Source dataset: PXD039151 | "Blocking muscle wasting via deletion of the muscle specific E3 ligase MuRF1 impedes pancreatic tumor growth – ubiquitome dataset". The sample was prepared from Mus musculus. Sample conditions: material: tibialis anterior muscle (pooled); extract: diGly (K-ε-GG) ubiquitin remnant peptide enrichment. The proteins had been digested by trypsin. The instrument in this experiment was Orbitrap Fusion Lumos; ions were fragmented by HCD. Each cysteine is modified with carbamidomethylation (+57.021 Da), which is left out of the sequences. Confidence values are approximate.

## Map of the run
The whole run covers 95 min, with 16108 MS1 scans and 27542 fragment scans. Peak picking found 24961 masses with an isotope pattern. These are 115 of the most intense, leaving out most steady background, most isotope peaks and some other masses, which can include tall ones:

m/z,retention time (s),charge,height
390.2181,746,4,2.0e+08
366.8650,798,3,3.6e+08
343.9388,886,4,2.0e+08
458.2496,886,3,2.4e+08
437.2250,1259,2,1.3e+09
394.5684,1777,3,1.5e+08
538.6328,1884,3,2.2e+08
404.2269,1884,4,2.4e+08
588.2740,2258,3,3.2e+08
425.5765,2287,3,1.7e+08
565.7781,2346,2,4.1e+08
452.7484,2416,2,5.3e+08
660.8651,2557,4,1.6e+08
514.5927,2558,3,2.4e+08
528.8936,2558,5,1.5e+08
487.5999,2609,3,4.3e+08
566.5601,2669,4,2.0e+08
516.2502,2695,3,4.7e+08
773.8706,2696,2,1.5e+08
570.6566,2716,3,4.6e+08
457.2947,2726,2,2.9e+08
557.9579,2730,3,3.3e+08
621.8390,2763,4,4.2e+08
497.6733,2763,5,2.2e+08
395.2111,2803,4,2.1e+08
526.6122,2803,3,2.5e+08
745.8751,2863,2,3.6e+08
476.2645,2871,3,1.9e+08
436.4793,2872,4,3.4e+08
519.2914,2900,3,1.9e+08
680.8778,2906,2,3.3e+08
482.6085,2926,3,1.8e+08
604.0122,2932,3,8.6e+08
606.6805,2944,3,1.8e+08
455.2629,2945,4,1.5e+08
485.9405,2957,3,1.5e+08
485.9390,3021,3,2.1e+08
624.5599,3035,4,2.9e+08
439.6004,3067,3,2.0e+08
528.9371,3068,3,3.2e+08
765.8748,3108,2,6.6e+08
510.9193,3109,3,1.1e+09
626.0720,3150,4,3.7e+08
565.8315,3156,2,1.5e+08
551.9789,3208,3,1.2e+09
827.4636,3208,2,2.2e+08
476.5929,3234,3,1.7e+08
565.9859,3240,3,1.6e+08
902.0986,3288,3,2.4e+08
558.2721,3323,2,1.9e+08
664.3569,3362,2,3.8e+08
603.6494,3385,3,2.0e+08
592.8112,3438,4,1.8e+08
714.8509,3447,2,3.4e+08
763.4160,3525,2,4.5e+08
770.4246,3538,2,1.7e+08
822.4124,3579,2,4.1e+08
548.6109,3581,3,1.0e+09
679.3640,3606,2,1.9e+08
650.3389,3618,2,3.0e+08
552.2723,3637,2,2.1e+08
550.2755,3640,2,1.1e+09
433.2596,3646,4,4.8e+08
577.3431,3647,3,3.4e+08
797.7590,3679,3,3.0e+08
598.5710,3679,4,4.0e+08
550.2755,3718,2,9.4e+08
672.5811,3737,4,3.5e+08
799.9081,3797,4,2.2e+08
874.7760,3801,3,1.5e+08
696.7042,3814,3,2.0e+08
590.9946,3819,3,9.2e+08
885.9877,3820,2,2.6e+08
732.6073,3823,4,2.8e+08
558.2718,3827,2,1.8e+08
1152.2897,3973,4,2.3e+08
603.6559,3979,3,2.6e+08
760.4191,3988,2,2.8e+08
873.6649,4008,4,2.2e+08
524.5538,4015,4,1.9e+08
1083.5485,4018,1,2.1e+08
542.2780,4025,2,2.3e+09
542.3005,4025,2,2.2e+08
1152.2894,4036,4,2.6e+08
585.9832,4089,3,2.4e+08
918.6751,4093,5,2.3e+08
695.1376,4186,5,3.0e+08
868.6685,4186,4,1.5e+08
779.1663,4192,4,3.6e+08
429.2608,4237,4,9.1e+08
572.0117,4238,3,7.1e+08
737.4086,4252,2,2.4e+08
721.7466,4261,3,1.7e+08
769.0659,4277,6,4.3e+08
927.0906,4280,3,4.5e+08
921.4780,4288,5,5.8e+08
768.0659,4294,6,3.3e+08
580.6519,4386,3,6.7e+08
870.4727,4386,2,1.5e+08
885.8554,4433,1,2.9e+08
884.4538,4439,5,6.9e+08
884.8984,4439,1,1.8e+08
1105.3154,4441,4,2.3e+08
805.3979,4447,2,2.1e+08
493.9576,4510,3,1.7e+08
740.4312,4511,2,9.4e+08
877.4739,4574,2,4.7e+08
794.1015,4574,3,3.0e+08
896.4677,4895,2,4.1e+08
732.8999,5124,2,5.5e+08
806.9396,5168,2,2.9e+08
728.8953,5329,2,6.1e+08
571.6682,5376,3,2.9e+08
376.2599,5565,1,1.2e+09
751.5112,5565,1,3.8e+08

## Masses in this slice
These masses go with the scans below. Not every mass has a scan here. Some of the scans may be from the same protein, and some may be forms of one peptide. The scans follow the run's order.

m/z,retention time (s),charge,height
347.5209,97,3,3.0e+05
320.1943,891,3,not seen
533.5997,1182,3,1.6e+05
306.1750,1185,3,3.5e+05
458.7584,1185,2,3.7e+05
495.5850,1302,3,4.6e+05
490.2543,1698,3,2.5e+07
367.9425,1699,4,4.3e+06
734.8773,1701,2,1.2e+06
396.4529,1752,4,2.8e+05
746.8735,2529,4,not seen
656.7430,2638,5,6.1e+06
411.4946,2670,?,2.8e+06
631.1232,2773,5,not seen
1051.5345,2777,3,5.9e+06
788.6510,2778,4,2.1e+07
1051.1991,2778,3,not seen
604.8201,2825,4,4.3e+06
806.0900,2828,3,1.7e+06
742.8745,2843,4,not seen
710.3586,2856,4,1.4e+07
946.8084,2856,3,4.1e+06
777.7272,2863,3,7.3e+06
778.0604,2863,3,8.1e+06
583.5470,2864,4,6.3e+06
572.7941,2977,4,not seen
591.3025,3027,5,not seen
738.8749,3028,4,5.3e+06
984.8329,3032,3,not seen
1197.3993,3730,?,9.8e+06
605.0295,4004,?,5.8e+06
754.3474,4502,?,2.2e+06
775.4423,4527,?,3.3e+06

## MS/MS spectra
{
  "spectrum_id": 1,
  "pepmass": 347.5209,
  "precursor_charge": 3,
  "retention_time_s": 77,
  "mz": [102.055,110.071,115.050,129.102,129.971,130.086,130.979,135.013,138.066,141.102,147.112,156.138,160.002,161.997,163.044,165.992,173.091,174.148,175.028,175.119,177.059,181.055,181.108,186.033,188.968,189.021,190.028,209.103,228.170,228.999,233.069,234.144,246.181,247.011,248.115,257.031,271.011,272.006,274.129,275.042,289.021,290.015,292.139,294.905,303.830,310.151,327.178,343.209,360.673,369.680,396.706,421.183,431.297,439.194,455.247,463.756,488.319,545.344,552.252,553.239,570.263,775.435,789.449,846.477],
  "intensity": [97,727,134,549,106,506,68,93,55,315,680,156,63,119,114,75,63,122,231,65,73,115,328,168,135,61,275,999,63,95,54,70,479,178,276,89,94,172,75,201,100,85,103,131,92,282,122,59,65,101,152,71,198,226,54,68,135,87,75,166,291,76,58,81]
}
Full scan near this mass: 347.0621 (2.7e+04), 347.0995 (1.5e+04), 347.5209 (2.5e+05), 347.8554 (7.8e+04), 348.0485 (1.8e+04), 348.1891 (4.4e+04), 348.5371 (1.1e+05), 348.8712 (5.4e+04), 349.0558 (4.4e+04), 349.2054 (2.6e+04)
Proposed peptides:
1) HATENK(gg)VK [confident]
Protein: Myosin-4 (Myh4, Q5SX39) (or a close relative)
Assigned peaks: {"imm E": 102.055, "imm H": 110.071, "y1-H2O": 129.102, "y1-NH3": 130.086, "y1": 147.112, "internal AT": 173.091, "a2": 181.108, "b2": 209.103, "y2-H2O": 228.170, "y2": 246.181, "b3-H2O": 292.139, "b3": 310.151, "b4-H2O": 421.183, "b4": 439.194, "y3": 488.319, "b5": 553.239}

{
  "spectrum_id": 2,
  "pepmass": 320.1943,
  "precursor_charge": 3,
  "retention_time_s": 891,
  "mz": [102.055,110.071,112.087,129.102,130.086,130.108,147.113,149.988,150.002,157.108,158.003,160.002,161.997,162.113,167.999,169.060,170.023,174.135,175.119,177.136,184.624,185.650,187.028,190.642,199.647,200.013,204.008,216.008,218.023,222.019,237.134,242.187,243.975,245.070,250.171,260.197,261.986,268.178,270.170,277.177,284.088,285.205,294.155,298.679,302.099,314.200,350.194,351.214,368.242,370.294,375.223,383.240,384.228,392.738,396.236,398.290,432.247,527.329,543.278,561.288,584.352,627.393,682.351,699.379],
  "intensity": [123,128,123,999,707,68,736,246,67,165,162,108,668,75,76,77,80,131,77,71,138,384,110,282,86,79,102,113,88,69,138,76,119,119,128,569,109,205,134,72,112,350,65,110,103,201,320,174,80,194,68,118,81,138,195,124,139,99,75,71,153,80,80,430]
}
Proposed peptides:
1) RKLEGDLK [confident]
Protein: Myosin-4 (Myh4, Q5SX39) (or a close relative)
Assigned peaks: {"imm E": 102.055, "imm R-NH3": 112.087, "y1-H2O": 129.102, "y1-NH3": 130.086, "y1": 147.113, "b3-H2O^2": 190.642, "b3^2": 199.647, "y2-H2O": 242.187, "y2": 260.197, "b2-NH3": 268.178, "internal EGD-H2O": 284.088, "b2": 285.205, "internal EGD": 302.099, "b6^2": 350.194, "a3": 370.294, "y3": 375.223, "y7-H2O^2": 392.738, "b3": 398.290, "y4": 432.247, "b4": 527.329, "y5-H2O": 543.278, "y5": 561.288, "b5": 584.352, "b6-NH3": 682.351, "b6": 699.379}

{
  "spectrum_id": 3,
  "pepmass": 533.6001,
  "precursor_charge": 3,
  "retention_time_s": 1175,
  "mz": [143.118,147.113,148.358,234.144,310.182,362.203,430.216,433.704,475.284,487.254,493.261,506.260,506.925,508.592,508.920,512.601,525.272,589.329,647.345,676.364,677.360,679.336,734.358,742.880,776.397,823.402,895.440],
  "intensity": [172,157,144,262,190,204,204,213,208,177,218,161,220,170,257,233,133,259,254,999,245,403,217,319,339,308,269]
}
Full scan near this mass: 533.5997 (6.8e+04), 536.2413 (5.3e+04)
Proposed peptides:
1) KK(gg)EFEM(ox)SNLQSK [leaning]
2) K(gg)KEFEM(ox)SNLQSK [doubtful]
The site of the modification is ambiguous.
Protein: Myosin-4 (Myh4, Q5SX39) (or a close relative)
Assigned peaks for the leading candidate: {"y1": 147.113, "y2": 234.144, "y3": 362.203, "y4": 475.284, "y5": 589.329, "b4": 647.345, "y6": 676.364, "b5": 776.397, "y7": 823.402}

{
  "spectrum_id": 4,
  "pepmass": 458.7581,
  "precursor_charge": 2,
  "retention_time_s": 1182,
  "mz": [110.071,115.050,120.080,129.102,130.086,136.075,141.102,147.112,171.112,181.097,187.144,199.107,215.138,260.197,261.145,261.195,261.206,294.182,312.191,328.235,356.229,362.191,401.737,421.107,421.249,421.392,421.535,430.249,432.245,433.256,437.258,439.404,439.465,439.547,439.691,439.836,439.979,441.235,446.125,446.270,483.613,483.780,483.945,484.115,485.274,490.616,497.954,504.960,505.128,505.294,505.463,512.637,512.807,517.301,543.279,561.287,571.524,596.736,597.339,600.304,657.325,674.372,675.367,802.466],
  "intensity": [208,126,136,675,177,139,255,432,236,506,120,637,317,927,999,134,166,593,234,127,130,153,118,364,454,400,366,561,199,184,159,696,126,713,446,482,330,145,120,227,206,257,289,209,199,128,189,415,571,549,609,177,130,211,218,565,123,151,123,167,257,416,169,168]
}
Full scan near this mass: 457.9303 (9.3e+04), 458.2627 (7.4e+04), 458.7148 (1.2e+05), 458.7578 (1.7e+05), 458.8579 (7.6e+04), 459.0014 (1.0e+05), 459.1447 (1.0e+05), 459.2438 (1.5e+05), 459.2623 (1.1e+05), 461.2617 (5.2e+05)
Relative to scan 2, the neutral mass is about 42.06 Da lighter. Recurring here: scan 2's y1, y2, y4 and y5. Shifted by that mass: scan 2's b3 to 356.229 (b2 here), b4 to 485.274 (b3 here), b6 to 657.325 (b5 here).
Proposed peptides:
1) K(gg)LEGDLK [confident]
Protein: Myosin-4 (Myh4, Q5SX39) (or a close relative)
Assigned peaks: {"y1-H2O": 129.102, "y1-NH3": 130.086, "y1": 147.112, "y2": 260.197, "a2": 328.235, "b2": 356.229, "y4": 432.245, "b3": 485.274, "y5-H2O": 543.279, "y5": 561.287, "b5": 657.325, "y6": 674.372}

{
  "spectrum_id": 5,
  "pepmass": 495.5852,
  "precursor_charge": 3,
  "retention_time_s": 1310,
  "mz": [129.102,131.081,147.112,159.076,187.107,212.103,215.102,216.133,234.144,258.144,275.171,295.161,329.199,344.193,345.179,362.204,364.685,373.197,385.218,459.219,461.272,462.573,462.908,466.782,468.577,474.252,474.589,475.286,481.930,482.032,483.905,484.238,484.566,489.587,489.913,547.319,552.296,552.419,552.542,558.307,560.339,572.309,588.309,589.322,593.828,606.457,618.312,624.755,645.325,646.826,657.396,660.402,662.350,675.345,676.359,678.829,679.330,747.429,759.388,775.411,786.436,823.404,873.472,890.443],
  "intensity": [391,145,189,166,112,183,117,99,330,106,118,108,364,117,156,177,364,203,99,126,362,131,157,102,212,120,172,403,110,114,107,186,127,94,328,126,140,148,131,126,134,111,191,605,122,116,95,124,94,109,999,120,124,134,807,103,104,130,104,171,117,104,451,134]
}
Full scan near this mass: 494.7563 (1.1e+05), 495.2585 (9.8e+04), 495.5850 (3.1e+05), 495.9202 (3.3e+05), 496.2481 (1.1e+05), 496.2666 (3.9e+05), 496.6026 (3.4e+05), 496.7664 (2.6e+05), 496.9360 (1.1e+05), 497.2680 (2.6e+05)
Proposed peptides:
1) KKEFEM(ox)SNLQSK [confident]
Protein: Myosin-4 (Myh4, Q5SX39) (or a close relative)
Assigned peaks: {"b2^2": 129.102, "y1": 147.112, "y2-H2O": 216.133, "y2": 234.144, "y3-H2O": 344.193, "y3-NH3": 345.179, "y3": 362.204, "precursor-CH4SO^3": 474.252, "precursor-CH4SO^3 13C": 474.589, "y4": 475.286, "precursor-H2O^3": 489.587, "precursor-NH3^3": 489.913, "y5-NH3": 572.309, "y5": 589.322, "b5-NH3": 645.325, "y11-CH4SO^2": 646.826, "b5": 662.350, "y6": 676.359, "y11^2": 678.829, "y11^2 13C": 679.330, "y7": 823.404}

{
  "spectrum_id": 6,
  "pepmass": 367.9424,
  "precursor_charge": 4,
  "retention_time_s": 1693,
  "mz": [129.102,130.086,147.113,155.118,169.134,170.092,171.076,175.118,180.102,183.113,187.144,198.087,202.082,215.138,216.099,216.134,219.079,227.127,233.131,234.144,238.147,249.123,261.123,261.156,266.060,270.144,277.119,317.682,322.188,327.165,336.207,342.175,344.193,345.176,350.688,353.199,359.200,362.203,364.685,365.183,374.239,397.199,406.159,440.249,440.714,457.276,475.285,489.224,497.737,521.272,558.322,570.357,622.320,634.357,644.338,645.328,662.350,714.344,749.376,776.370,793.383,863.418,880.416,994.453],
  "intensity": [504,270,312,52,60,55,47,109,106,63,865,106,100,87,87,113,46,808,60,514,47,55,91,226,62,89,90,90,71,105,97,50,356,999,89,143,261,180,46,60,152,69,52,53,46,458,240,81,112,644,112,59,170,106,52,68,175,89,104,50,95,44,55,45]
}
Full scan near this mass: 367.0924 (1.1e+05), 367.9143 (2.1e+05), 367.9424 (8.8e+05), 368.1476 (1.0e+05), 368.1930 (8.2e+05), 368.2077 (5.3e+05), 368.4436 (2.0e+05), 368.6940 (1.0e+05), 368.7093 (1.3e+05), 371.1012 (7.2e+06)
Against scan 5, this peptide measures about 15.99 Da lighter. Recurring here: scan 5's b2^2, b5, y1, y2, y3 and y4.
Proposed peptides:
1) KKEFEMSNLQSK [confident]
Protein: Myosin-4 (Myh4, Q5SX39) (or a close relative)
Assigned peaks: {"b2^2": 129.102, "y1-NH3": 130.086, "y1": 147.113, "internal QS-H2O": 198.087, "internal SN": 202.082, "internal QS": 216.099, "y2-H2O": 216.134, "internal MS": 219.079, "y2": 234.144, "y4^2": 238.147, "internal EF-CO": 249.123, "internal EF": 277.119, "y3-H2O": 344.193, "y3-NH3": 345.176, "y3": 362.203, "b6^2": 397.199, "internal EFE": 406.159, "b7^2": 440.714, "y4-H2O": 457.276, "y4": 475.285, "b8-NH3^2": 489.224, "b8^2": 497.737, "b5-H2O": 644.338, "b5-NH3": 645.328, "b5": 662.350, "b6-NH3": 776.370, "b6": 793.383, "b7": 880.416, "b8": 994.453}
Probably mixed in: TIM(ox)IGGK (2+, m/z 368.21): b2 215.138, y3 261.156, y4 374.239, y5 521.272, y6 634.357

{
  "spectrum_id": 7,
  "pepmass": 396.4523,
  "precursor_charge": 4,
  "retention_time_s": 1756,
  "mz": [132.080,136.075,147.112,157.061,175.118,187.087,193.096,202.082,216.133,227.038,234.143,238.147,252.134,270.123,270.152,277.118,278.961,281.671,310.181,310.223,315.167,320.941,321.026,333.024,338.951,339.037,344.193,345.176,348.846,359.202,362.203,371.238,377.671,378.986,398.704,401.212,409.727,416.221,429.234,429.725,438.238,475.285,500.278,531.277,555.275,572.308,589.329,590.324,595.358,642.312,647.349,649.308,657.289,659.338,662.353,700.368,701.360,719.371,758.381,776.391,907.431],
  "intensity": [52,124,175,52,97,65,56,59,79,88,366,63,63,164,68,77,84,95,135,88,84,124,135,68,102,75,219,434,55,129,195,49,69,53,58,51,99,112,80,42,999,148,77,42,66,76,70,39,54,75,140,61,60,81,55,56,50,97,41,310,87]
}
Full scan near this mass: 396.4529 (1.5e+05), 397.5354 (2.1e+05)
Compared with scan 6, the neutral mass is about 114.04 Da heavier. Shared peaks include scan 6's y1, y2, y3, y4 and y4^2. Shifted by that mass: scan 6's b5 to 776.391, b6 to 907.431.
Proposed peptides:
1) KK(gg)EFEMSNLQSK [leaning]
2) K(gg)KEFEMSNLQSK [doubtful]
The site of the modification is ambiguous.
Protein: Myosin-4 (Myh4, Q5SX39) (or a close relative)
Assigned peaks for the leading candidate: {"y1": 147.112, "y2-H2O": 216.133, "y2": 234.143, "y4^2": 238.147, "internal SNL": 315.167, "y3-H2O": 344.193, "y3-NH3": 345.176, "y3": 362.203, "b2": 371.238, "y4": 475.285, "b3": 500.278, "y5": 589.329, "b4": 647.349, "y6-NH3": 659.338, "b5-H2O": 758.381, "b5": 776.391, "b6": 907.431}

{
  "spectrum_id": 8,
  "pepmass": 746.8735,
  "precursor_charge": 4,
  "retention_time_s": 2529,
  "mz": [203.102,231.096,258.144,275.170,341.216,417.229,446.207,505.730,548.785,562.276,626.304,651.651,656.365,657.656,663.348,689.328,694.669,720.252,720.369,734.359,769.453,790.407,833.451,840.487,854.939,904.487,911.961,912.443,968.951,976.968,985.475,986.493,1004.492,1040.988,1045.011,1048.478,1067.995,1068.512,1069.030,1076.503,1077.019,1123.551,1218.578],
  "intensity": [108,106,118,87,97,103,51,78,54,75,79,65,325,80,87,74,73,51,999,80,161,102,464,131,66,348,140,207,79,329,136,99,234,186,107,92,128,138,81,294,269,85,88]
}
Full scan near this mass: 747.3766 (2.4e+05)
Proposed peptides:
1) KKEFEM(ox)SNLQSKIEDEQALGM(ox)QLQK [confident]
Protein: Myosin-4 (Myh4, Q5SX39) (or a close relative)
Assigned peaks: {"y2-NH3": 258.144, "y2": 275.170, "y7^2": 417.229, "internal LGM(ox)Q": 446.207, "b8^2": 505.730, "b9^2": 562.276, "b10^2": 626.304, "b16^3": 651.651, "y5": 663.348, "y6": 720.369, "y7-CH4SO": 769.453, "b13^2": 790.407, "y7": 833.451, "y8-CH4SO": 840.487, "b14^2": 854.939, "y8": 904.487, "b15^2": 912.443, "b16^2": 976.968, "b17^2": 1040.988, "b18-NH3^2": 1067.995, "b18^2": 1076.503, "b9": 1123.551}

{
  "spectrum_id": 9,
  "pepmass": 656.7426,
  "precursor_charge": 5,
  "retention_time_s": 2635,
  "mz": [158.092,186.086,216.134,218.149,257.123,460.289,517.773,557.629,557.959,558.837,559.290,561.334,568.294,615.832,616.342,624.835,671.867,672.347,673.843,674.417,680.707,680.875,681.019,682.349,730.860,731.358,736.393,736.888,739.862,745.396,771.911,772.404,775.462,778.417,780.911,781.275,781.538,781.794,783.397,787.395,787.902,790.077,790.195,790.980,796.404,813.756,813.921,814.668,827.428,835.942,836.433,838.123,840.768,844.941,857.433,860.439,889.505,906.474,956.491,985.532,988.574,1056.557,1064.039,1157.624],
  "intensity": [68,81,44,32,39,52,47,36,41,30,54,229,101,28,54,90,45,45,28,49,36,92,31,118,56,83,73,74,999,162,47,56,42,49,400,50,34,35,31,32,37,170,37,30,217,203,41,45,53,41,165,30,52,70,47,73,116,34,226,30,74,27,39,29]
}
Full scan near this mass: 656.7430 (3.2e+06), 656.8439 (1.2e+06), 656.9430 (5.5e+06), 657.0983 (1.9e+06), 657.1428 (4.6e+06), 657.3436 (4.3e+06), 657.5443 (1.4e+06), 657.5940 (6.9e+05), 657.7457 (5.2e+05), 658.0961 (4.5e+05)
Proposed peptides:
1) KALQEAHQQTLDDLQAEEDKVNTLTK(gg)AK [tentative]
2) KALQEAHQQTLDDLQAEEDKVNTLTKAK(gg) [doubtful]
The site of the modification is ambiguous.
Protein: Myosin-4 (Myh4, Q5SX39) (or a close relative)
Assigned peaks for the leading candidate: {"y2": 218.149, "internal QQ": 257.123, "y3": 460.289, "b9^2": 517.773, "y9^2": 558.837, "b10-H2O^2": 559.290, "y4": 561.334, "b10^2": 568.294, "b11-H2O^2": 615.832, "b11^2": 624.835, "y11-H2O^2": 671.867, "b12-NH3^2": 673.843, "y5": 674.417, "y11^2": 680.875, "b12^2": 682.349, "b13-H2O^2": 730.860, "b13-H2O^2 13C": 731.358, "y12-H2O^2": 736.393, "y12-H2O^2 13C": 736.888, "b13^2": 739.862, "y12^2": 745.396, "y13-H2O^2": 771.911, "y13-NH3^2": 772.404, "y6": 775.462, "b7": 778.417, "y13^2": 780.911, "b14-H2O^2": 787.395, "b14-H2O^2 13C": 787.902, "b14^2": 796.404, "y14-H2O^2": 835.942, "y14-NH3^2": 836.433, "y14^2": 844.941, "b15^2": 860.439, "y7": 889.505, "b8": 906.474, "y8": 988.574, "y18-H2O^2": 1064.039}

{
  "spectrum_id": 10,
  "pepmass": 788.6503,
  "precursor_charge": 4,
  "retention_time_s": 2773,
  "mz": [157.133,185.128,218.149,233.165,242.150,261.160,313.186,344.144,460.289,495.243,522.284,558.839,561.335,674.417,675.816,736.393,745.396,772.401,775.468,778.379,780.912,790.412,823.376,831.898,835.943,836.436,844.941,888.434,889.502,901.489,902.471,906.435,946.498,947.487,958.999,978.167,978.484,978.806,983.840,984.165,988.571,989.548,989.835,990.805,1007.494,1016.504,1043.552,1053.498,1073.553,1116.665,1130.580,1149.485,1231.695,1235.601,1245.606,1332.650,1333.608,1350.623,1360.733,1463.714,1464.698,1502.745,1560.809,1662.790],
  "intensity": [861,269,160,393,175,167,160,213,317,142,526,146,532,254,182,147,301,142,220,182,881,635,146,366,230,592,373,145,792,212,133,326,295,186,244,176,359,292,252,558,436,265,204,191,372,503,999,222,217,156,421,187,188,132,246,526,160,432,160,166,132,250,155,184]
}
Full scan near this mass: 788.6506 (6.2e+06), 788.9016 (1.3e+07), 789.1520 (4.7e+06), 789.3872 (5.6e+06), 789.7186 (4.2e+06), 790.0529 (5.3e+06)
Proposed peptides:
1) ALQEAHQQTLDDLQAEEDKVNTLTK(gg)AK [confident]
Protein: Myosin-4 (Myh4, Q5SX39) (or a close relative)
Assigned peaks: {"a2": 157.133, "b2": 185.128, "y2": 218.149, "internal LQ": 242.150, "b3": 313.186, "internal LDD": 344.144, "y3": 460.289, "b9-H2O^2": 495.243, "y9^2": 558.839, "y4": 561.335, "y5": 674.417, "b12^2": 675.816, "y12-H2O^2": 736.393, "y12^2": 745.396, "y13-NH3^2": 772.401, "y6": 775.468, "b7": 778.379, "y13^2": 780.912, "b15^2": 831.898, "y14-H2O^2": 835.943, "y14-NH3^2": 836.436, "y14^2": 844.941, "b8-H2O": 888.434, "y7": 889.502, "y15^2": 901.489, "b8": 906.435, "y16^2": 958.999, "b25^3": 978.806, "y8": 988.571, "y25^3": 989.835, "b9": 1007.494, "y17^2": 1016.504, "y9": 1116.665, "y10": 1231.695, "b11": 1235.601, "b12-NH3": 1333.608, "b12": 1350.623, "y11": 1360.733, "b13": 1463.714, "y13": 1560.809, "b15": 1662.790}

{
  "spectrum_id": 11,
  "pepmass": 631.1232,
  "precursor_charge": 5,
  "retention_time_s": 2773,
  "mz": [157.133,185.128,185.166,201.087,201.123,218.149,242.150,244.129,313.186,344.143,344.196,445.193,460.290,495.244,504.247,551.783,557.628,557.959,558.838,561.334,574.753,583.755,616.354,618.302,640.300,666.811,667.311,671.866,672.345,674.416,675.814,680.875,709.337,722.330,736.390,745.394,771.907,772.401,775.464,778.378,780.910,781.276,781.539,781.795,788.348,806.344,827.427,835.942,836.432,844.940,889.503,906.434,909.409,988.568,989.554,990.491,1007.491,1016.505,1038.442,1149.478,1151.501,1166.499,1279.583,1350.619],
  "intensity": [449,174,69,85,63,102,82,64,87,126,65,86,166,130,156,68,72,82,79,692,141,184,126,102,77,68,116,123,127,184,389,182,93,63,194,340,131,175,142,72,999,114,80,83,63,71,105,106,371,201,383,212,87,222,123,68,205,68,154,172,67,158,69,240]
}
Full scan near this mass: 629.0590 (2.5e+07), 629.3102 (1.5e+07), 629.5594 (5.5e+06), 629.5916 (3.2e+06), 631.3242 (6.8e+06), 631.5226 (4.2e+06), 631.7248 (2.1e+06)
Same neutral mass as scan 10, in a different charge state and at about the same time. Recurring here: scan 10's y6, y7, y8, y9^2, y12^2, y13^2, y14^2 and y17^2.
Proposed peptides:
1) ALQEAHQQTLDDLQAEEDKVNTLTK(gg)AK [leaning]
2) ALQEAHQQTLDDLQAEEDKVNTLTKAK(gg) [doubtful]
The site of the modification is ambiguous.
Protein: Myosin-4 (Myh4, Q5SX39) (or a close relative)
Assigned peaks for the leading candidate: {"a2": 157.133, "b2": 185.128, "internal EA": 201.087, "y2-NH3": 201.123, "y2": 218.149, "internal LQ": 242.150, "internal DK": 244.129, "b3": 313.186, "internal LDD": 344.143, "internal TLDD": 445.193, "y3": 460.290, "b9-H2O^2": 495.244, "b9^2": 504.247, "b10-H2O^2": 551.783, "y9^2": 558.838, "y4": 561.334, "y10^2": 616.354, "b11^2": 618.302, "b12-H2O^2": 666.811, "b12-NH3^2": 667.311, "y11-H2O^2": 671.866, "y5": 674.416, "b12^2": 675.814, "y11^2": 680.875, "y12-H2O^2": 736.390, "y12^2": 745.394, "y13-H2O^2": 771.907, "y13-NH3^2": 772.401, "y6": 775.464, "b7": 778.378, "y13^2": 780.910, "y14-H2O^2": 835.942, "y14-NH3^2": 836.432, "y14^2": 844.940, "y7": 889.503, "b8": 906.434, "y8": 988.568, "b9": 1007.491, "y17^2": 1016.505, "b12": 1350.619}

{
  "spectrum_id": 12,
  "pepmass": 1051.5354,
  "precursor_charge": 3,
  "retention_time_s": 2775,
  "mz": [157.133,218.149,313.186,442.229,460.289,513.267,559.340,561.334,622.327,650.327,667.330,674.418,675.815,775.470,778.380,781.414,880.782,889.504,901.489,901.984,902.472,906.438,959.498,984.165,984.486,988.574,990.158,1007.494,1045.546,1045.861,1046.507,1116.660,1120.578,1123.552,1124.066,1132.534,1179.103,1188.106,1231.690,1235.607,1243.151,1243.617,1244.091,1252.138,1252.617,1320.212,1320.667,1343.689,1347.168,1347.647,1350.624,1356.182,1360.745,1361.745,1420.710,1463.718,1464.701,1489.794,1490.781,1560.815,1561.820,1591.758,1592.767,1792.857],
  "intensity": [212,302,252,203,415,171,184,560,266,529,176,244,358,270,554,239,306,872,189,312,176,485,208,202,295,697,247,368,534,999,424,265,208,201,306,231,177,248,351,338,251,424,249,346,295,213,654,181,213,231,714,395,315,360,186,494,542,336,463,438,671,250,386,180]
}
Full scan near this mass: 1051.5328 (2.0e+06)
Against scan 10, this peptide measures about 1.01 Da heavier. The peaks in common include that scan's y5, y6, y7, y8, y9, y10, y11 and y13. Shifted by that mass, divided by the ion's charge: scan 10's y15^2 to 901.984, y16^2 to 959.498, y25^3 to 990.158.
Proposed peptides:
1) ALQEAHQQTLDDLQ(deam)AEEDKVNTLTK(gg)AK [leaning]
2) ALQEAHQQTLDDLQAEEDKVNTLTK(gg)AK picked at isotope +1 [doubtful]
A deamidated peptide is hard to tell from a heavier isotope of the unmodified one.
Protein: Myosin-4 (Myh4, Q5SX39) (or a close relative)
Assigned peaks for the leading candidate: {"a2": 157.133, "y2": 218.149, "b3": 313.186, "b4": 442.229, "y3": 460.289, "b5": 513.267, "y4": 561.334, "a6": 622.327, "b6": 650.327, "y5": 674.418, "b12^2": 675.815, "y6": 775.470, "b7": 778.380, "y7": 889.504, "y15^2": 901.984, "b8": 906.438, "y16^2": 959.498, "y8": 988.574, "y25^3": 990.158, "b9": 1007.494, "precursor-NH3^3": 1045.861, "y9": 1116.660, "b10": 1120.578, "b20-H2O^2": 1123.552, "y19^2": 1124.066, "b20^2": 1132.534, "y20-H2O^2": 1179.103, "y20^2": 1188.106, "y10": 1231.690, "b11": 1235.607, "y21-NH3^2": 1243.617, "y21^2": 1252.138, "y22^2": 1320.667, "b24^2": 1347.168, "y23-NH3^2": 1347.647, "b12": 1350.624, "y23^2": 1356.182, "y11": 1360.745, "y11 13C": 1361.745, "y24^2": 1420.710, "b13": 1463.718, "y12": 1489.794, "y13": 1560.815, "y13 13C": 1561.820, "b14": 1592.767, "b16": 1792.857}

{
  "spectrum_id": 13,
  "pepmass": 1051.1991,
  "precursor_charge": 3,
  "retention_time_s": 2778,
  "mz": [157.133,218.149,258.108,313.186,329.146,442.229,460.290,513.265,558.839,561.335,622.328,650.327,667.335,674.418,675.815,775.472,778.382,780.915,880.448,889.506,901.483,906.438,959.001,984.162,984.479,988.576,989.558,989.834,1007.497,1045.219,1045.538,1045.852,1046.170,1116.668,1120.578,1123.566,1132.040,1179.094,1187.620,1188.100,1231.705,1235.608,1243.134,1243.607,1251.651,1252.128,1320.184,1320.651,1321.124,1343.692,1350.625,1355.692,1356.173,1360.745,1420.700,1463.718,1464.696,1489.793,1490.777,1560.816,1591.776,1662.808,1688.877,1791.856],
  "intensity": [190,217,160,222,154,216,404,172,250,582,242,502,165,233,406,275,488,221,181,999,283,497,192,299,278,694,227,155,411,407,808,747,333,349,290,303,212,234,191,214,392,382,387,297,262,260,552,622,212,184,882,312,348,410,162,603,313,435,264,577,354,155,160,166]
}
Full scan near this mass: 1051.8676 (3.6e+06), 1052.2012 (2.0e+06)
Same neutral mass as scan 10, at another charge and at about the same time. Recurring here: that scan's y9, y9^2, y10, y11, y13, y13^2, y15^2 and y16^2.
Proposed peptides:
1) ALQEAHQQTLDDLQAEEDKVNTLTK(gg)AK [confident]
Protein: Myosin-4 (Myh4, Q5SX39) (or a close relative)
Assigned peaks: {"a2": 157.133, "y2": 218.149, "internal QE": 258.108, "b3": 313.186, "internal QEA": 329.146, "b4": 442.229, "y3": 460.290, "b5": 513.265, "y9^2": 558.839, "y4": 561.335, "a6": 622.328, "b6": 650.327, "y5": 674.418, "b12^2": 675.815, "y6": 775.472, "b7": 778.382, "y13^2": 780.915, "y7": 889.506, "y15^2": 901.483, "b8": 906.438, "y16^2": 959.001, "y8": 988.576, "b9": 1007.497, "precursor-NH3^3": 1045.538, "y9": 1116.668, "b10": 1120.578, "y19^2": 1123.566, "b20^2": 1132.040, "y20-NH3^2": 1179.094, "y20^2": 1187.620, "y10": 1231.705, "b11": 1235.608, "y21-NH3^2": 1243.134, "y21^2": 1251.651, "y22^2": 1320.184, "y11-NH3": 1343.692, "b12": 1350.625, "y23^2": 1355.692, "y11": 1360.745, "b13": 1463.718, "y12": 1489.793, "y13": 1560.816, "b14": 1591.776, "b15": 1662.808, "y14": 1688.877, "b16": 1791.856}

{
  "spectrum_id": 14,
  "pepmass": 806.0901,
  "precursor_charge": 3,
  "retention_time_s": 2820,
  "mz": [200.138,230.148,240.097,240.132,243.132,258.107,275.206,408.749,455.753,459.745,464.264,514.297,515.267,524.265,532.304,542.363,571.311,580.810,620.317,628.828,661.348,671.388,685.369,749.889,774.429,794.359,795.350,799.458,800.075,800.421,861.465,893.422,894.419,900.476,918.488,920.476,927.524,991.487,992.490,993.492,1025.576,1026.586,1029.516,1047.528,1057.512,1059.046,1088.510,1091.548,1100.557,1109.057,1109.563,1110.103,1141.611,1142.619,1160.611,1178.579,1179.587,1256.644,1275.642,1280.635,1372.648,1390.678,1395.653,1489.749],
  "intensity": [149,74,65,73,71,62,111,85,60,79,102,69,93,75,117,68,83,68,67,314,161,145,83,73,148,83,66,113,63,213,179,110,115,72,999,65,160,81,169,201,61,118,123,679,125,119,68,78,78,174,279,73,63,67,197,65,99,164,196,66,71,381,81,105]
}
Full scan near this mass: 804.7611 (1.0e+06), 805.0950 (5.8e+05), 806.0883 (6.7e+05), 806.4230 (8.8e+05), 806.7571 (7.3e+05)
Proposed peptides:
1) AKTKLEQQVDDLEGSLEQEKK [confident]
Protein: Myosin-4 (Myh4, Q5SX39) (or a close relative)
Assigned peaks: {"b2": 200.138, "internal KT": 230.148, "internal EQ-H2O": 240.097, "internal LE": 243.132, "internal EQ": 258.107, "y2": 275.206, "b8-NH3^2": 455.753, "y8^2": 459.745, "b8^2": 464.264, "y4-H2O": 514.297, "y9-H2O^2": 515.267, "y9^2": 524.265, "y4": 532.304, "b5": 542.363, "b10^2": 571.311, "y10^2": 580.810, "b11-NH3^2": 620.317, "b11^2": 628.828, "y5": 661.348, "b12^2": 685.369, "b13^2": 749.889, "y6": 774.429, "b7": 799.458, "precursor-H2O^3": 800.075, "precursor-NH3^3": 800.421, "y7": 861.465, "y8-H2O": 900.476, "y8": 918.488, "b8": 927.524, "b9": 1026.586, "y9-H2O": 1029.516, "y9": 1047.528, "y19-NH3^2": 1100.557, "y19^2": 1109.057, "y19^2 13C": 1109.563, "b10": 1141.611, "y10-H2O": 1142.619, "y10": 1160.611, "b11": 1256.644, "y11": 1275.642, "y12-H2O": 1372.648, "y12": 1390.678, "y13": 1489.749}

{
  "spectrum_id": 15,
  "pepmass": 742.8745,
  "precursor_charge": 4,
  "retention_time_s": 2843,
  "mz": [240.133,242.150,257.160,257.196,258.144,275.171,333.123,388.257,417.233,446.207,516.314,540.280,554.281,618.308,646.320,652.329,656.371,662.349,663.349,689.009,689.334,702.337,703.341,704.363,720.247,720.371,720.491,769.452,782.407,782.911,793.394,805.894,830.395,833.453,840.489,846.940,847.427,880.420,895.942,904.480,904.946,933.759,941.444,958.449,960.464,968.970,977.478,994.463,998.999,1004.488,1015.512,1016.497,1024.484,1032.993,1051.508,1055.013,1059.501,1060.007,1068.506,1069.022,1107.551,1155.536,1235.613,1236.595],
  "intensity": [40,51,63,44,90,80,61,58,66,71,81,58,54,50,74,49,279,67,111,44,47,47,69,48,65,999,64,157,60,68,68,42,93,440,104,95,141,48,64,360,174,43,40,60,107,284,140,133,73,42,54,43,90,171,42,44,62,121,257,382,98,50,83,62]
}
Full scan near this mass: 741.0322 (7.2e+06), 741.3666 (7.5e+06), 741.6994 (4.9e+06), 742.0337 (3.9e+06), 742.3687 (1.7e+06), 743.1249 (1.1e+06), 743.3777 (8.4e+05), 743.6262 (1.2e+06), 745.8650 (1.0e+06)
Compared with scan 8, this peptide measures about 16.00 Da lighter. The peaks in common include that scan's y2, y5, y6, y7, y7^2 and y8. Shifted by that mass, divided by the ion's charge: that scan's b9 to 1107.551, b9^2 to 554.281, b10^2 to 618.308, b13^2 to 782.407, b14^2 to 846.940.
Proposed peptides:
1) KKEFEMSNLQSKIEDEQALGM(ox)QLQK [confident]
Protein: Myosin-4 (Myh4, Q5SX39) (or a close relative)
Assigned peaks: {"internal LQ": 242.150, "y2-H2O": 257.160, "b2": 257.196, "y2-NH3": 258.144, "y2": 275.171, "internal MSN": 333.123, "y3": 388.257, "y7^2": 417.233, "internal MSNL": 446.207, "y4": 516.314, "b9^2": 554.281, "b10^2": 618.308, "b16^3": 646.320, "y6-CH4SO": 656.371, "b5": 662.349, "y5": 663.349, "b17^3": 689.009, "y12^2": 703.341, "y6": 720.371, "y7-CH4SO": 769.452, "b13^2": 782.407, "b13^2 13C": 782.911, "b6": 793.394, "y7": 833.453, "y8-CH4SO": 840.489, "b14^2": 846.940, "b7": 880.420, "b15-NH3^2": 895.942, "y8": 904.480, "b24^3": 941.444, "b16-NH3^2": 960.464, "b16^2": 968.970, "b8": 994.463, "y9-NH3": 1015.512, "b17-NH3^2": 1024.484, "b17^2": 1032.993, "b18-H2O^2": 1059.501, "b18-NH3^2": 1060.007, "b18^2": 1068.506, "b9": 1107.551, "b10": 1235.613}

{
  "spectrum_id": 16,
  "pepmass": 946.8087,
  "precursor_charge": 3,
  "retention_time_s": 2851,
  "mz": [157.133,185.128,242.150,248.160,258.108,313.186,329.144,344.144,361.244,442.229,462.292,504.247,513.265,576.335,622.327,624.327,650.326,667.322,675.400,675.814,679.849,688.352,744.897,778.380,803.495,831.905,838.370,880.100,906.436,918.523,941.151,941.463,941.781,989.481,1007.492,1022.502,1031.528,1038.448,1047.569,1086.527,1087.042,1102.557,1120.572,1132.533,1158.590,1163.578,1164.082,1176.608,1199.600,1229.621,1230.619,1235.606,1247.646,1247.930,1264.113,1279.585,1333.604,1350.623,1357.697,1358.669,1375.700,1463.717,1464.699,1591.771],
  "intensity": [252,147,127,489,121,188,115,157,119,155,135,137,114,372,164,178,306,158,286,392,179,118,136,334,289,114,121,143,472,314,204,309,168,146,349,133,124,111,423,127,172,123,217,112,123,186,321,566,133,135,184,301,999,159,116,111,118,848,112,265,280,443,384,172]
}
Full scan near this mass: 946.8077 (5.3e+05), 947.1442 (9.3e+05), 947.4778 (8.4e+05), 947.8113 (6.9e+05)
Against scan 10, the neutral mass is about 313.17 Da lighter. The peaks in common include that scan's b7, b8, b9, b11, b12, b12^2, b13 and b15^2. Moved by the same mass: scan 10's y4 to 248.160 (y2 here), y5 to 361.244 (y3 here), y6 to 462.292 (y4 here), y7 to 576.335 (y5 here), y8 to 675.400 (y6 here).
Proposed peptides:
1) ALQEAHQQTLDDLQAEEDKVNTLTK [confident]
Protein: Myosin-4 (Myh4, Q5SX39) (or a close relative)
Assigned peaks: {"a2": 157.133, "b2": 185.128, "internal LQ": 242.150, "y2": 248.160, "internal QE": 258.108, "b3": 313.186, "internal QEA": 329.144, "internal LDD": 344.144, "y3": 361.244, "b4": 442.229, "y4": 462.292, "b9^2": 504.247, "b5": 513.265, "y5": 576.335, "a6": 622.327, "y11^2": 624.327, "b6": 650.326, "y6": 675.400, "b12^2": 675.814, "y12-NH3^2": 679.849, "y12^2": 688.352, "y13^2": 744.897, "b7": 778.380, "y7": 803.495, "b15^2": 831.905, "b8": 906.436, "y8": 918.523, "b9-H2O": 989.481, "b9": 1007.492, "y18-NH3^2": 1022.502, "y9": 1047.569, "y19-NH3^2": 1086.527, "b10-H2O": 1102.557, "b10": 1120.572, "y10-H2O": 1158.590, "y20^2": 1163.578, "y20^2 13C": 1164.082, "y10": 1176.608, "y11-NH3": 1230.619, "b11": 1235.606, "y11": 1247.646, "b12-NH3": 1333.604, "b12": 1350.623, "y12-H2O": 1357.697, "y12-NH3": 1358.669, "y12": 1375.700, "b13": 1463.717, "b14": 1591.771}

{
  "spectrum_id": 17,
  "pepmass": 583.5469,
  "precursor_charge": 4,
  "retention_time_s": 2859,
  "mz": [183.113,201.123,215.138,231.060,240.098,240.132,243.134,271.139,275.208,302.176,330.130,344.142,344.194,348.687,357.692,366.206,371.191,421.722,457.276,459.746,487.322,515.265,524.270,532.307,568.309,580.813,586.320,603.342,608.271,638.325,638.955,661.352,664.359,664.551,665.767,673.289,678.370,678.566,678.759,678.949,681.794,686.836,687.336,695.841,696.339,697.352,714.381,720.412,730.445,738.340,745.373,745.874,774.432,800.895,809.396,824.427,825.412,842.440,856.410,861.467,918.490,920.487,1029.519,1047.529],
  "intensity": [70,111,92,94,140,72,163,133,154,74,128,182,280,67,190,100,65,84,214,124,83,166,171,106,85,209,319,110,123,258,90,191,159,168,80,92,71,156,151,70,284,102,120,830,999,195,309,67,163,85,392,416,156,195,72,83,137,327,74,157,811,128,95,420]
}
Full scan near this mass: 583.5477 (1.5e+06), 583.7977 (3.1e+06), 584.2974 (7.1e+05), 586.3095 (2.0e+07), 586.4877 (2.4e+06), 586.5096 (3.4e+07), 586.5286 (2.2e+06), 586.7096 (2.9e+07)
Compared with scan 14, the neutral mass is about 85.09 Da lighter. Recurring here: that scan's y5, y6, y7, y8, y8^2, y9, y9^2 and y10^2. Moved by the same mass, divided by the ion's charge: scan 14's b5 to 457.276 (b3 here), b7 to 714.381 (b5 here), b8 to 842.440 (b6 here), b8^2 to 421.722 (b6^2 here).
Proposed peptides:
1) TK(gg)LEQQVDDLEGSLEQEKK [confident]
Protein: Myosin-4 (Myh4, Q5SX39) (or a close relative)
Assigned peaks: {"internal SL-H2O": 183.113, "internal SL": 201.123, "internal LE-CO": 215.138, "internal DD": 231.060, "internal LE": 243.134, "y2": 275.208, "internal VDD": 330.130, "internal DDL": 344.142, "b2": 344.194, "b5-H2O^2": 348.687, "b5^2": 357.692, "internal LEQ": 371.191, "b6^2": 421.722, "b3": 457.276, "y8^2": 459.746, "y9-H2O^2": 515.265, "y9^2": 524.270, "y4": 532.307, "b4-H2O": 568.309, "y10^2": 580.813, "b4": 586.320, "y11^2": 638.325, "y5": 661.352, "y12-H2O^2": 686.836, "y12-H2O^2 13C": 687.336, "y12^2": 695.841, "y12^2 13C": 696.339, "b5-NH3": 697.352, "b5": 714.381, "y13^2": 745.373, "y13^2 13C": 745.874, "y6": 774.432, "y14-NH3^2": 800.895, "y14^2": 809.396, "b6-H2O": 824.427, "b6-NH3": 825.412, "b6": 842.440, "y7": 861.467, "y8": 918.490, "y9-H2O": 1029.519, "y9": 1047.529}

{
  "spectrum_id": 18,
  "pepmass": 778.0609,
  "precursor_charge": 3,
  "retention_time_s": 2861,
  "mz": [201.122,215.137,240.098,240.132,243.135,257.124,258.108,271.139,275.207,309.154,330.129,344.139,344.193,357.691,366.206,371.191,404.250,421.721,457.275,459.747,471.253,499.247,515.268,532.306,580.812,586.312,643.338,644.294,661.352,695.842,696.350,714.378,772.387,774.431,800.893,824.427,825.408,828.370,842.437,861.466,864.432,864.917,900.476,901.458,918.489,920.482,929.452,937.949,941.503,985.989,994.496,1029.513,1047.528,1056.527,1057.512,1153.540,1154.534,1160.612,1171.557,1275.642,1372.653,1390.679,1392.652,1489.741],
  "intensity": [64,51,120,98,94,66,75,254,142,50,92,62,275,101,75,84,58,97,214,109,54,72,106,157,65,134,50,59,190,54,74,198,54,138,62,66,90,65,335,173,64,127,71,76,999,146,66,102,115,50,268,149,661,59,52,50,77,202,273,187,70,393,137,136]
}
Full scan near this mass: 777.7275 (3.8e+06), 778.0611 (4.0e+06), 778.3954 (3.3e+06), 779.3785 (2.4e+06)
Proposed peptides:
1) TK(gg)LEQQVDDLEGSLEQEKK picked at isotope +1 [confident]
Protein: Myosin-4 (Myh4, Q5SX39) (or a close relative)
Assigned peaks: {"internal SL": 201.122, "internal LE-CO": 215.137, "internal EQ-H2O": 240.098, "internal LE": 243.135, "internal QQ": 257.124, "internal EQ": 258.108, "y2": 275.207, "internal VDD": 330.129, "b2": 344.193, "b5^2": 357.691, "internal LEQ": 371.191, "y3": 404.250, "b6^2": 421.721, "b3": 457.275, "y8^2": 459.747, "b7^2": 471.253, "internal LEQQ": 499.247, "y9-H2O^2": 515.268, "y4": 532.306, "y10^2": 580.812, "b4": 586.312, "y5-H2O": 643.338, "y5": 661.352, "y12^2": 695.842, "y12^2 13C": 696.350, "b5": 714.378, "y6": 774.431, "y14-NH3^2": 800.893, "b6-H2O": 824.427, "b6-NH3": 825.408, "b6": 842.437, "y7": 861.466, "y15-H2O^2": 864.432, "y15-NH3^2": 864.917, "y8-H2O": 900.476, "y8-NH3": 901.458, "y8": 918.489, "y16^2": 937.949, "b7": 941.503, "y17-NH3^2": 985.989, "y17^2": 994.496, "y9-H2O": 1029.513, "y9": 1047.528, "b8": 1056.527, "b9-H2O": 1153.540, "b9-NH3": 1154.534, "y10": 1160.612, "b9": 1171.557, "y11": 1275.642, "y12-H2O": 1372.653, "y12": 1390.679, "y13": 1489.741}

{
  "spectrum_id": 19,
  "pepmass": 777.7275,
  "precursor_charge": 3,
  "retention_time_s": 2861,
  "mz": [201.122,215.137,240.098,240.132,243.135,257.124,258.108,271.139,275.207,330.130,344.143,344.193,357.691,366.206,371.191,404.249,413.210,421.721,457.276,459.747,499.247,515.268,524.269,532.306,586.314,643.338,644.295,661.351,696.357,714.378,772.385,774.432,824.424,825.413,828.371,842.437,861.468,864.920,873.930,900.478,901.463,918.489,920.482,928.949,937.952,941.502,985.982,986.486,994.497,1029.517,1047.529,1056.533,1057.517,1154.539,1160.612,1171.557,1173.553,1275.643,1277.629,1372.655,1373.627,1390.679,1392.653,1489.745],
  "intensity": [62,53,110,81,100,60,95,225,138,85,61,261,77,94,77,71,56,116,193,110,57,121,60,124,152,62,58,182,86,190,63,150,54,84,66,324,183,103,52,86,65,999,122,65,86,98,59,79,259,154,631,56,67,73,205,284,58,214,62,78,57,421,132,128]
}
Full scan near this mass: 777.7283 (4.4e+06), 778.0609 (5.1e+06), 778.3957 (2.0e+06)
Same neutral mass as scan 17, at another charge and at about the same time. Shared peaks include that scan's y4, y5, y6, y7, y8, y8^2, y9 and y9^2.
Proposed peptides:
1) TK(gg)LEQQVDDLEGSLEQEKK [confident]
Protein: Myosin-4 (Myh4, Q5SX39) (or a close relative)
Assigned peaks: {"internal SL": 201.122, "internal LE-CO": 215.137, "internal EQ-H2O": 240.098, "internal LE": 243.135, "internal QQ": 257.124, "internal EQ": 258.108, "y2": 275.207, "internal VDD": 330.130, "internal DDL": 344.143, "b2": 344.193, "b5^2": 357.691, "internal LEQ": 371.191, "y3": 404.249, "b6-NH3^2": 413.210, "b6^2": 421.721, "b3": 457.276, "y8^2": 459.747, "internal LEQQ": 499.247, "y9-H2O^2": 515.268, "y9^2": 524.269, "y4": 532.306, "b4": 586.314, "y5-H2O": 643.338, "y5": 661.351, "b5": 714.378, "y6": 774.432, "b6-H2O": 824.424, "b6-NH3": 825.413, "b6": 842.437, "y7": 861.468, "y15-NH3^2": 864.920, "y8-H2O": 900.478, "y8-NH3": 901.463, "y8": 918.489, "y16-H2O^2": 928.949, "y16^2": 937.952, "b7": 941.502, "y17-NH3^2": 985.982, "y17-NH3^2 13C": 986.486, "y17^2": 994.497, "y9-H2O": 1029.517, "y9": 1047.529, "b8": 1056.533, "b9-NH3": 1154.539, "y10": 1160.612, "b9": 1171.557, "y11": 1275.643, "y12-H2O": 1372.655, "y12-NH3": 1373.627, "y12": 1390.679, "y13": 1489.745}

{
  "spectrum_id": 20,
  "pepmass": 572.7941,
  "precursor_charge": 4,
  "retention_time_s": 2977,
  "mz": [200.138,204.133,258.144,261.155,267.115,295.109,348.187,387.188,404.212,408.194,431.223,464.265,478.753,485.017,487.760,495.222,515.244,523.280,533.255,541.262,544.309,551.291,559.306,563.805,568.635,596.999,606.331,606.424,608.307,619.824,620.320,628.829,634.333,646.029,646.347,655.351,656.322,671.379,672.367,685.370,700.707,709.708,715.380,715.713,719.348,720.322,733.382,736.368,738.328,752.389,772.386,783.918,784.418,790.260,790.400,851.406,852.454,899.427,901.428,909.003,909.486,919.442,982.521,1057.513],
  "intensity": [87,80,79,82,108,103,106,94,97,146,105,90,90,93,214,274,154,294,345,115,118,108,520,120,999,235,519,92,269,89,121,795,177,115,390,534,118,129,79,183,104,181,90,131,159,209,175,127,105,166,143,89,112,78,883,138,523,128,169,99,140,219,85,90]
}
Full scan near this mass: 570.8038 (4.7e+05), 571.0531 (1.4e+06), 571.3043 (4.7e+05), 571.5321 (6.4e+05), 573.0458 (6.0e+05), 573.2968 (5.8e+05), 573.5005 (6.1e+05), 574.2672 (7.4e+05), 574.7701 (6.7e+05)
Relative to scan 14, this peptide measures about 128.10 Da lighter. The peaks in common include scan 14's b2, b8^2, b11^2 and b12^2. Shifted by that mass: that scan's y4 to 404.212 (y3 here), y5 to 533.255 (y4 here), y8 to 790.400 (y7 here), y9 to 919.442 (y8 here).
Proposed peptides:
1) AKTKLEQQVDDLEGSLEQEK [fairly confident]
Protein: Myosin-4 (Myh4, Q5SX39) (or a close relative)
Assigned peaks: {"b2": 200.138, "y2-H2O": 258.144, "y3-NH3": 387.188, "y3": 404.212, "b8^2": 464.265, "y4-H2O": 515.244, "y4": 533.255, "b11-H2O^2": 619.824, "b11-NH3^2": 620.320, "b11^2": 628.829, "y5": 646.347, "b12^2": 685.370, "y6": 733.382, "y7-H2O": 772.386, "y7": 790.400, "y8-H2O": 901.428, "y8": 919.442}

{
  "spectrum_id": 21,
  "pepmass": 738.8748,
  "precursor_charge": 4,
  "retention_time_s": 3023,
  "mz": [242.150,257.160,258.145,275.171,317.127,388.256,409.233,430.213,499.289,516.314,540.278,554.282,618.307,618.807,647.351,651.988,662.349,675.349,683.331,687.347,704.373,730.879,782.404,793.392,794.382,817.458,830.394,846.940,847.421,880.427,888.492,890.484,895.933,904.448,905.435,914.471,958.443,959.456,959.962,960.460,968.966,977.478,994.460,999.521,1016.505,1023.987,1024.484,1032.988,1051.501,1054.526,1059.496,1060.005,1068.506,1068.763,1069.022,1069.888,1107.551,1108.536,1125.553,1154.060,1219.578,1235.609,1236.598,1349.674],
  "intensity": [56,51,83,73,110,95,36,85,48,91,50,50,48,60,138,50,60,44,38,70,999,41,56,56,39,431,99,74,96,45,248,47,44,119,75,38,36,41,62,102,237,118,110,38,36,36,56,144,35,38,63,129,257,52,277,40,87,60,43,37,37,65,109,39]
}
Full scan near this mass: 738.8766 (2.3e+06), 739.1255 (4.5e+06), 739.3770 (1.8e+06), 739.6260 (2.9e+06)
Compared with scan 15, the neutral mass is about 16.00 Da lighter. Recurring here: that scan's b13^2, b14^2, b16^2, b17^2, b18^2, y2, y3 and y4. Shifted by that mass, divided by the ion's charge: that scan's y5 to 647.351, y6 to 704.373, y7 to 817.458, y7^2 to 409.233, y8 to 888.492.
Proposed peptides:
1) KKEFEMSNLQSKIEDEQALGMQLQK [confident]
Protein: Myosin-4 (Myh4, Q5SX39) (or a close relative)
Assigned peaks: {"internal LQ": 242.150, "y2-H2O": 257.160, "y2-NH3": 258.145, "y2": 275.171, "internal GMQ": 317.127, "y3": 388.256, "y7^2": 409.233, "internal LGMQ": 430.213, "y4-NH3": 499.289, "y4": 516.314, "b9^2": 554.282, "b10^2": 618.307, "b10^2 13C": 618.807, "y5": 647.351, "b5": 662.349, "y6-NH3": 687.347, "y6": 704.373, "b13^2": 782.404, "b6": 793.392, "y7": 817.458, "b14^2": 846.940, "b7": 880.427, "y8": 888.492, "b15-NH3^2": 895.933, "b15^2": 904.448, "y16-H2O^2": 914.471, "b16-H2O^2": 959.962, "b16-NH3^2": 960.460, "b16^2": 968.966, "b8": 994.460, "y9-NH3": 999.521, "b17-H2O^2": 1023.987, "b17-NH3^2": 1024.484, "b17^2": 1032.988, "b18-H2O^2": 1059.496, "b18-NH3^2": 1060.005, "b18^2": 1068.506, "b9": 1107.551, "b10": 1235.609}

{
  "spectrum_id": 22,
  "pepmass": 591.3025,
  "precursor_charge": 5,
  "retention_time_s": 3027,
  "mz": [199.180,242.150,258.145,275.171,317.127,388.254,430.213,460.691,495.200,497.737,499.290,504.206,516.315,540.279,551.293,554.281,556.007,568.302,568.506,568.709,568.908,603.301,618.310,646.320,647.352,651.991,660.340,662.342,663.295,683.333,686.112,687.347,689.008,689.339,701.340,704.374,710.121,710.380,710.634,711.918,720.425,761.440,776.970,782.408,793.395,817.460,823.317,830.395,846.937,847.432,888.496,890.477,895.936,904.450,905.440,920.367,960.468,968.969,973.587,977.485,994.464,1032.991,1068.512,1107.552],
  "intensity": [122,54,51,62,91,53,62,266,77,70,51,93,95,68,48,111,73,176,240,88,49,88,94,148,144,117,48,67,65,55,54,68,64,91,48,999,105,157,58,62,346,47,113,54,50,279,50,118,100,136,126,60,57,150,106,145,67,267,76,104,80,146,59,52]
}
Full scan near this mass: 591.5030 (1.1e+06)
Same neutral mass as scan 21, at another charge and at about the same time. Shared peaks include scan 21's b18^2, y2, y3, y4, y5, y6, y7 and y8.
Proposed peptides:
1) KKEFEMSNLQSKIEDEQALGMQLQK [confident]
Protein: Myosin-4 (Myh4, Q5SX39) (or a close relative)
Assigned peaks: {"internal LQ": 242.150, "y2-NH3": 258.145, "y2": 275.171, "internal GMQ": 317.127, "y3": 388.254, "internal LGMQ": 430.213, "b8^2": 497.737, "y4-NH3": 499.290, "y4": 516.315, "b9^2": 554.281, "b15^3": 603.301, "b10^2": 618.310, "b16^3": 646.320, "y5": 647.352, "b5": 662.342, "y6-NH3": 687.347, "b17^3": 689.008, "b17^3 13C": 689.339, "y6": 704.374, "b13^2": 782.408, "b6": 793.395, "y7": 817.460, "b14^2": 846.937, "b14^2 13C": 847.432, "y8": 888.496, "b15-NH3^2": 895.936, "b15^2": 904.450, "b16-NH3^2": 960.468, "b16^2": 968.969, "b8": 994.464, "b17^2": 1032.991, "b18^2": 1068.512, "b9": 1107.552}

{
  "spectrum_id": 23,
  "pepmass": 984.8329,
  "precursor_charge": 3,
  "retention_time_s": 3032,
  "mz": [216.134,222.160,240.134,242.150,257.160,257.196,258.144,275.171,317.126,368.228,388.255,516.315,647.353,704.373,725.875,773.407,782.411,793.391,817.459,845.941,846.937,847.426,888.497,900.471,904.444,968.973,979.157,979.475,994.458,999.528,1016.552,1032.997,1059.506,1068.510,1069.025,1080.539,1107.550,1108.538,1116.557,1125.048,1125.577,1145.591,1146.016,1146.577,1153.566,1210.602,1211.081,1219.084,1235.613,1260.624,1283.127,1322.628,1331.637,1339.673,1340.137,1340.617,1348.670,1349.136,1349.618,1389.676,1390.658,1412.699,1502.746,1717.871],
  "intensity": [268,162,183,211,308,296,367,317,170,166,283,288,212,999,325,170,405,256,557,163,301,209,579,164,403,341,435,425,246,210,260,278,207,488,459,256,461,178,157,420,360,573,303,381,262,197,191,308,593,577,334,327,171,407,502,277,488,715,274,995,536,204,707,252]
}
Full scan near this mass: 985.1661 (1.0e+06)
The same neutral mass as scan 22, at another charge and at about the same time. Recurring here: scan 22's b18^2, y2, y3, y4, y5, y6, y7 and y8.
Proposed peptides:
1) KKEFEMSNLQSKIEDEQALGMQLQK [confident]
Protein: Myosin-4 (Myh4, Q5SX39) (or a close relative)
Assigned peaks: {"internal SK": 216.134, "internal LQ": 242.150, "y2-H2O": 257.160, "b2": 257.196, "y2-NH3": 258.144, "y2": 275.171, "internal GMQ": 317.126, "b3-H2O": 368.228, "y3": 388.255, "y4": 516.315, "y5": 647.353, "y6": 704.373, "b12^2": 725.875, "b13-H2O^2": 773.407, "b13^2": 782.411, "b6": 793.391, "y7": 817.459, "b14^2": 846.937, "y8": 888.497, "b15^2": 904.444, "b16^2": 968.973, "precursor-NH3^3": 979.157, "b8": 994.458, "y9-NH3": 999.528, "y9": 1016.552, "b17^2": 1032.997, "b18-H2O^2": 1059.506, "b18^2": 1068.510, "y19^2": 1080.539, "b9": 1107.550, "b19-NH3^2": 1116.557, "b19^2": 1125.048, "y10": 1145.591, "b20^2": 1153.566, "y21^2": 1210.602, "b21^2": 1219.084, "b10": 1235.613, "y11": 1260.624, "b22^2": 1283.127, "b11": 1322.628, "b23^2": 1339.673, "y23-NH3^2": 1340.137, "y23^2": 1348.670, "y12": 1389.676, "y24^2": 1412.699, "y13": 1502.746, "y15": 1717.871}

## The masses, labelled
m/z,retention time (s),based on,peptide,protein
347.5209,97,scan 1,HATENK(gg)VK,Myh4 (or a close relative)
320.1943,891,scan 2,RKLEGDLK,Myh4 (or a close relative)
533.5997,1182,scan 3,KK(gg)EFEM(ox)SNLQSK (site uncertain),Myh4 (or a close relative)
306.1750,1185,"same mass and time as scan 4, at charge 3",K(gg)LEGDLK,Myh4 (or a close relative)
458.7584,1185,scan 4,K(gg)LEGDLK,Myh4 (or a close relative)
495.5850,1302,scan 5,KKEFEM(ox)SNLQSK,Myh4 (or a close relative)
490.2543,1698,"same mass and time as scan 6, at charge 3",KKEFEMSNLQSK,Myh4 (or a close relative)
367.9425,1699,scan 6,KKEFEMSNLQSK,Myh4 (or a close relative)
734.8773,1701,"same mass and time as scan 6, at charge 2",KKEFEMSNLQSK,Myh4 (or a close relative)
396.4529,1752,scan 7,KK(gg)EFEMSNLQSK (site uncertain),Myh4 (or a close relative)
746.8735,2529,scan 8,KKEFEM(ox)SNLQSKIEDEQALGM(ox)QLQK,Myh4 (or a close relative)
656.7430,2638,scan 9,KALQEAHQQTLDDLQAEEDKVNTLTK(gg)AK (site uncertain),Myh4 (or a close relative)
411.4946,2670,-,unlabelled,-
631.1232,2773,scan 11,ALQEAHQQTLDDLQAEEDKVNTLTK(gg)AK (site uncertain),Myh4 (or a close relative)
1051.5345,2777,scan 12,ALQEAHQQTLDDLQ(deam)AEEDKVNTLTK(gg)AK (uncertain),Myh4 (or a close relative)
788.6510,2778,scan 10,ALQEAHQQTLDDLQAEEDKVNTLTK(gg)AK,Myh4 (or a close relative)
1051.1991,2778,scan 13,ALQEAHQQTLDDLQAEEDKVNTLTK(gg)AK,Myh4 (or a close relative)
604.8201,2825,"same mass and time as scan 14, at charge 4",AKTKLEQQVDDLEGSLEQEKK,Myh4 (or a close relative)
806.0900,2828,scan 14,AKTKLEQQVDDLEGSLEQEKK,Myh4 (or a close relative)
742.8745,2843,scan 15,KKEFEMSNLQSKIEDEQALGM(ox)QLQK,Myh4 (or a close relative)
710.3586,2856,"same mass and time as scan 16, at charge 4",ALQEAHQQTLDDLQAEEDKVNTLTK,Myh4 (or a close relative)
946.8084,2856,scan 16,ALQEAHQQTLDDLQAEEDKVNTLTK,Myh4 (or a close relative)
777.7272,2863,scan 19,TK(gg)LEQQVDDLEGSLEQEKK,Myh4 (or a close relative)
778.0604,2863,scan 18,TK(gg)LEQQVDDLEGSLEQEKK picked at isotope +1,Myh4 (or a close relative)
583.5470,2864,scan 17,TK(gg)LEQQVDDLEGSLEQEKK,Myh4 (or a close relative)
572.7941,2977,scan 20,AKTKLEQQVDDLEGSLEQEK,Myh4 (or a close relative)
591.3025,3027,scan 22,KKEFEMSNLQSKIEDEQALGMQLQK,Myh4 (or a close relative)
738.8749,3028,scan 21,KKEFEMSNLQSKIEDEQALGMQLQK,Myh4 (or a close relative)
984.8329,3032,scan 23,KKEFEMSNLQSKIEDEQALGMQLQK,Myh4 (or a close relative)
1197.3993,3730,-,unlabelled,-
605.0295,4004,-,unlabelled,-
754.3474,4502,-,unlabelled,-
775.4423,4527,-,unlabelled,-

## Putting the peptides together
- Scans 1, 2, 3, 4, 5, 6, 7, 8, 9, 10, 11, 12, 13, 14, 15, 16, 17, 18, 19, 20, 21, 22 and 23: 11 peptides of Myosin-4 (Myh4, Q5SX39). These scans cover residues 973-980, 1001-1047, 1057-1064 and 1086-1110 of its 1939 residues. Each could also come from a close relative.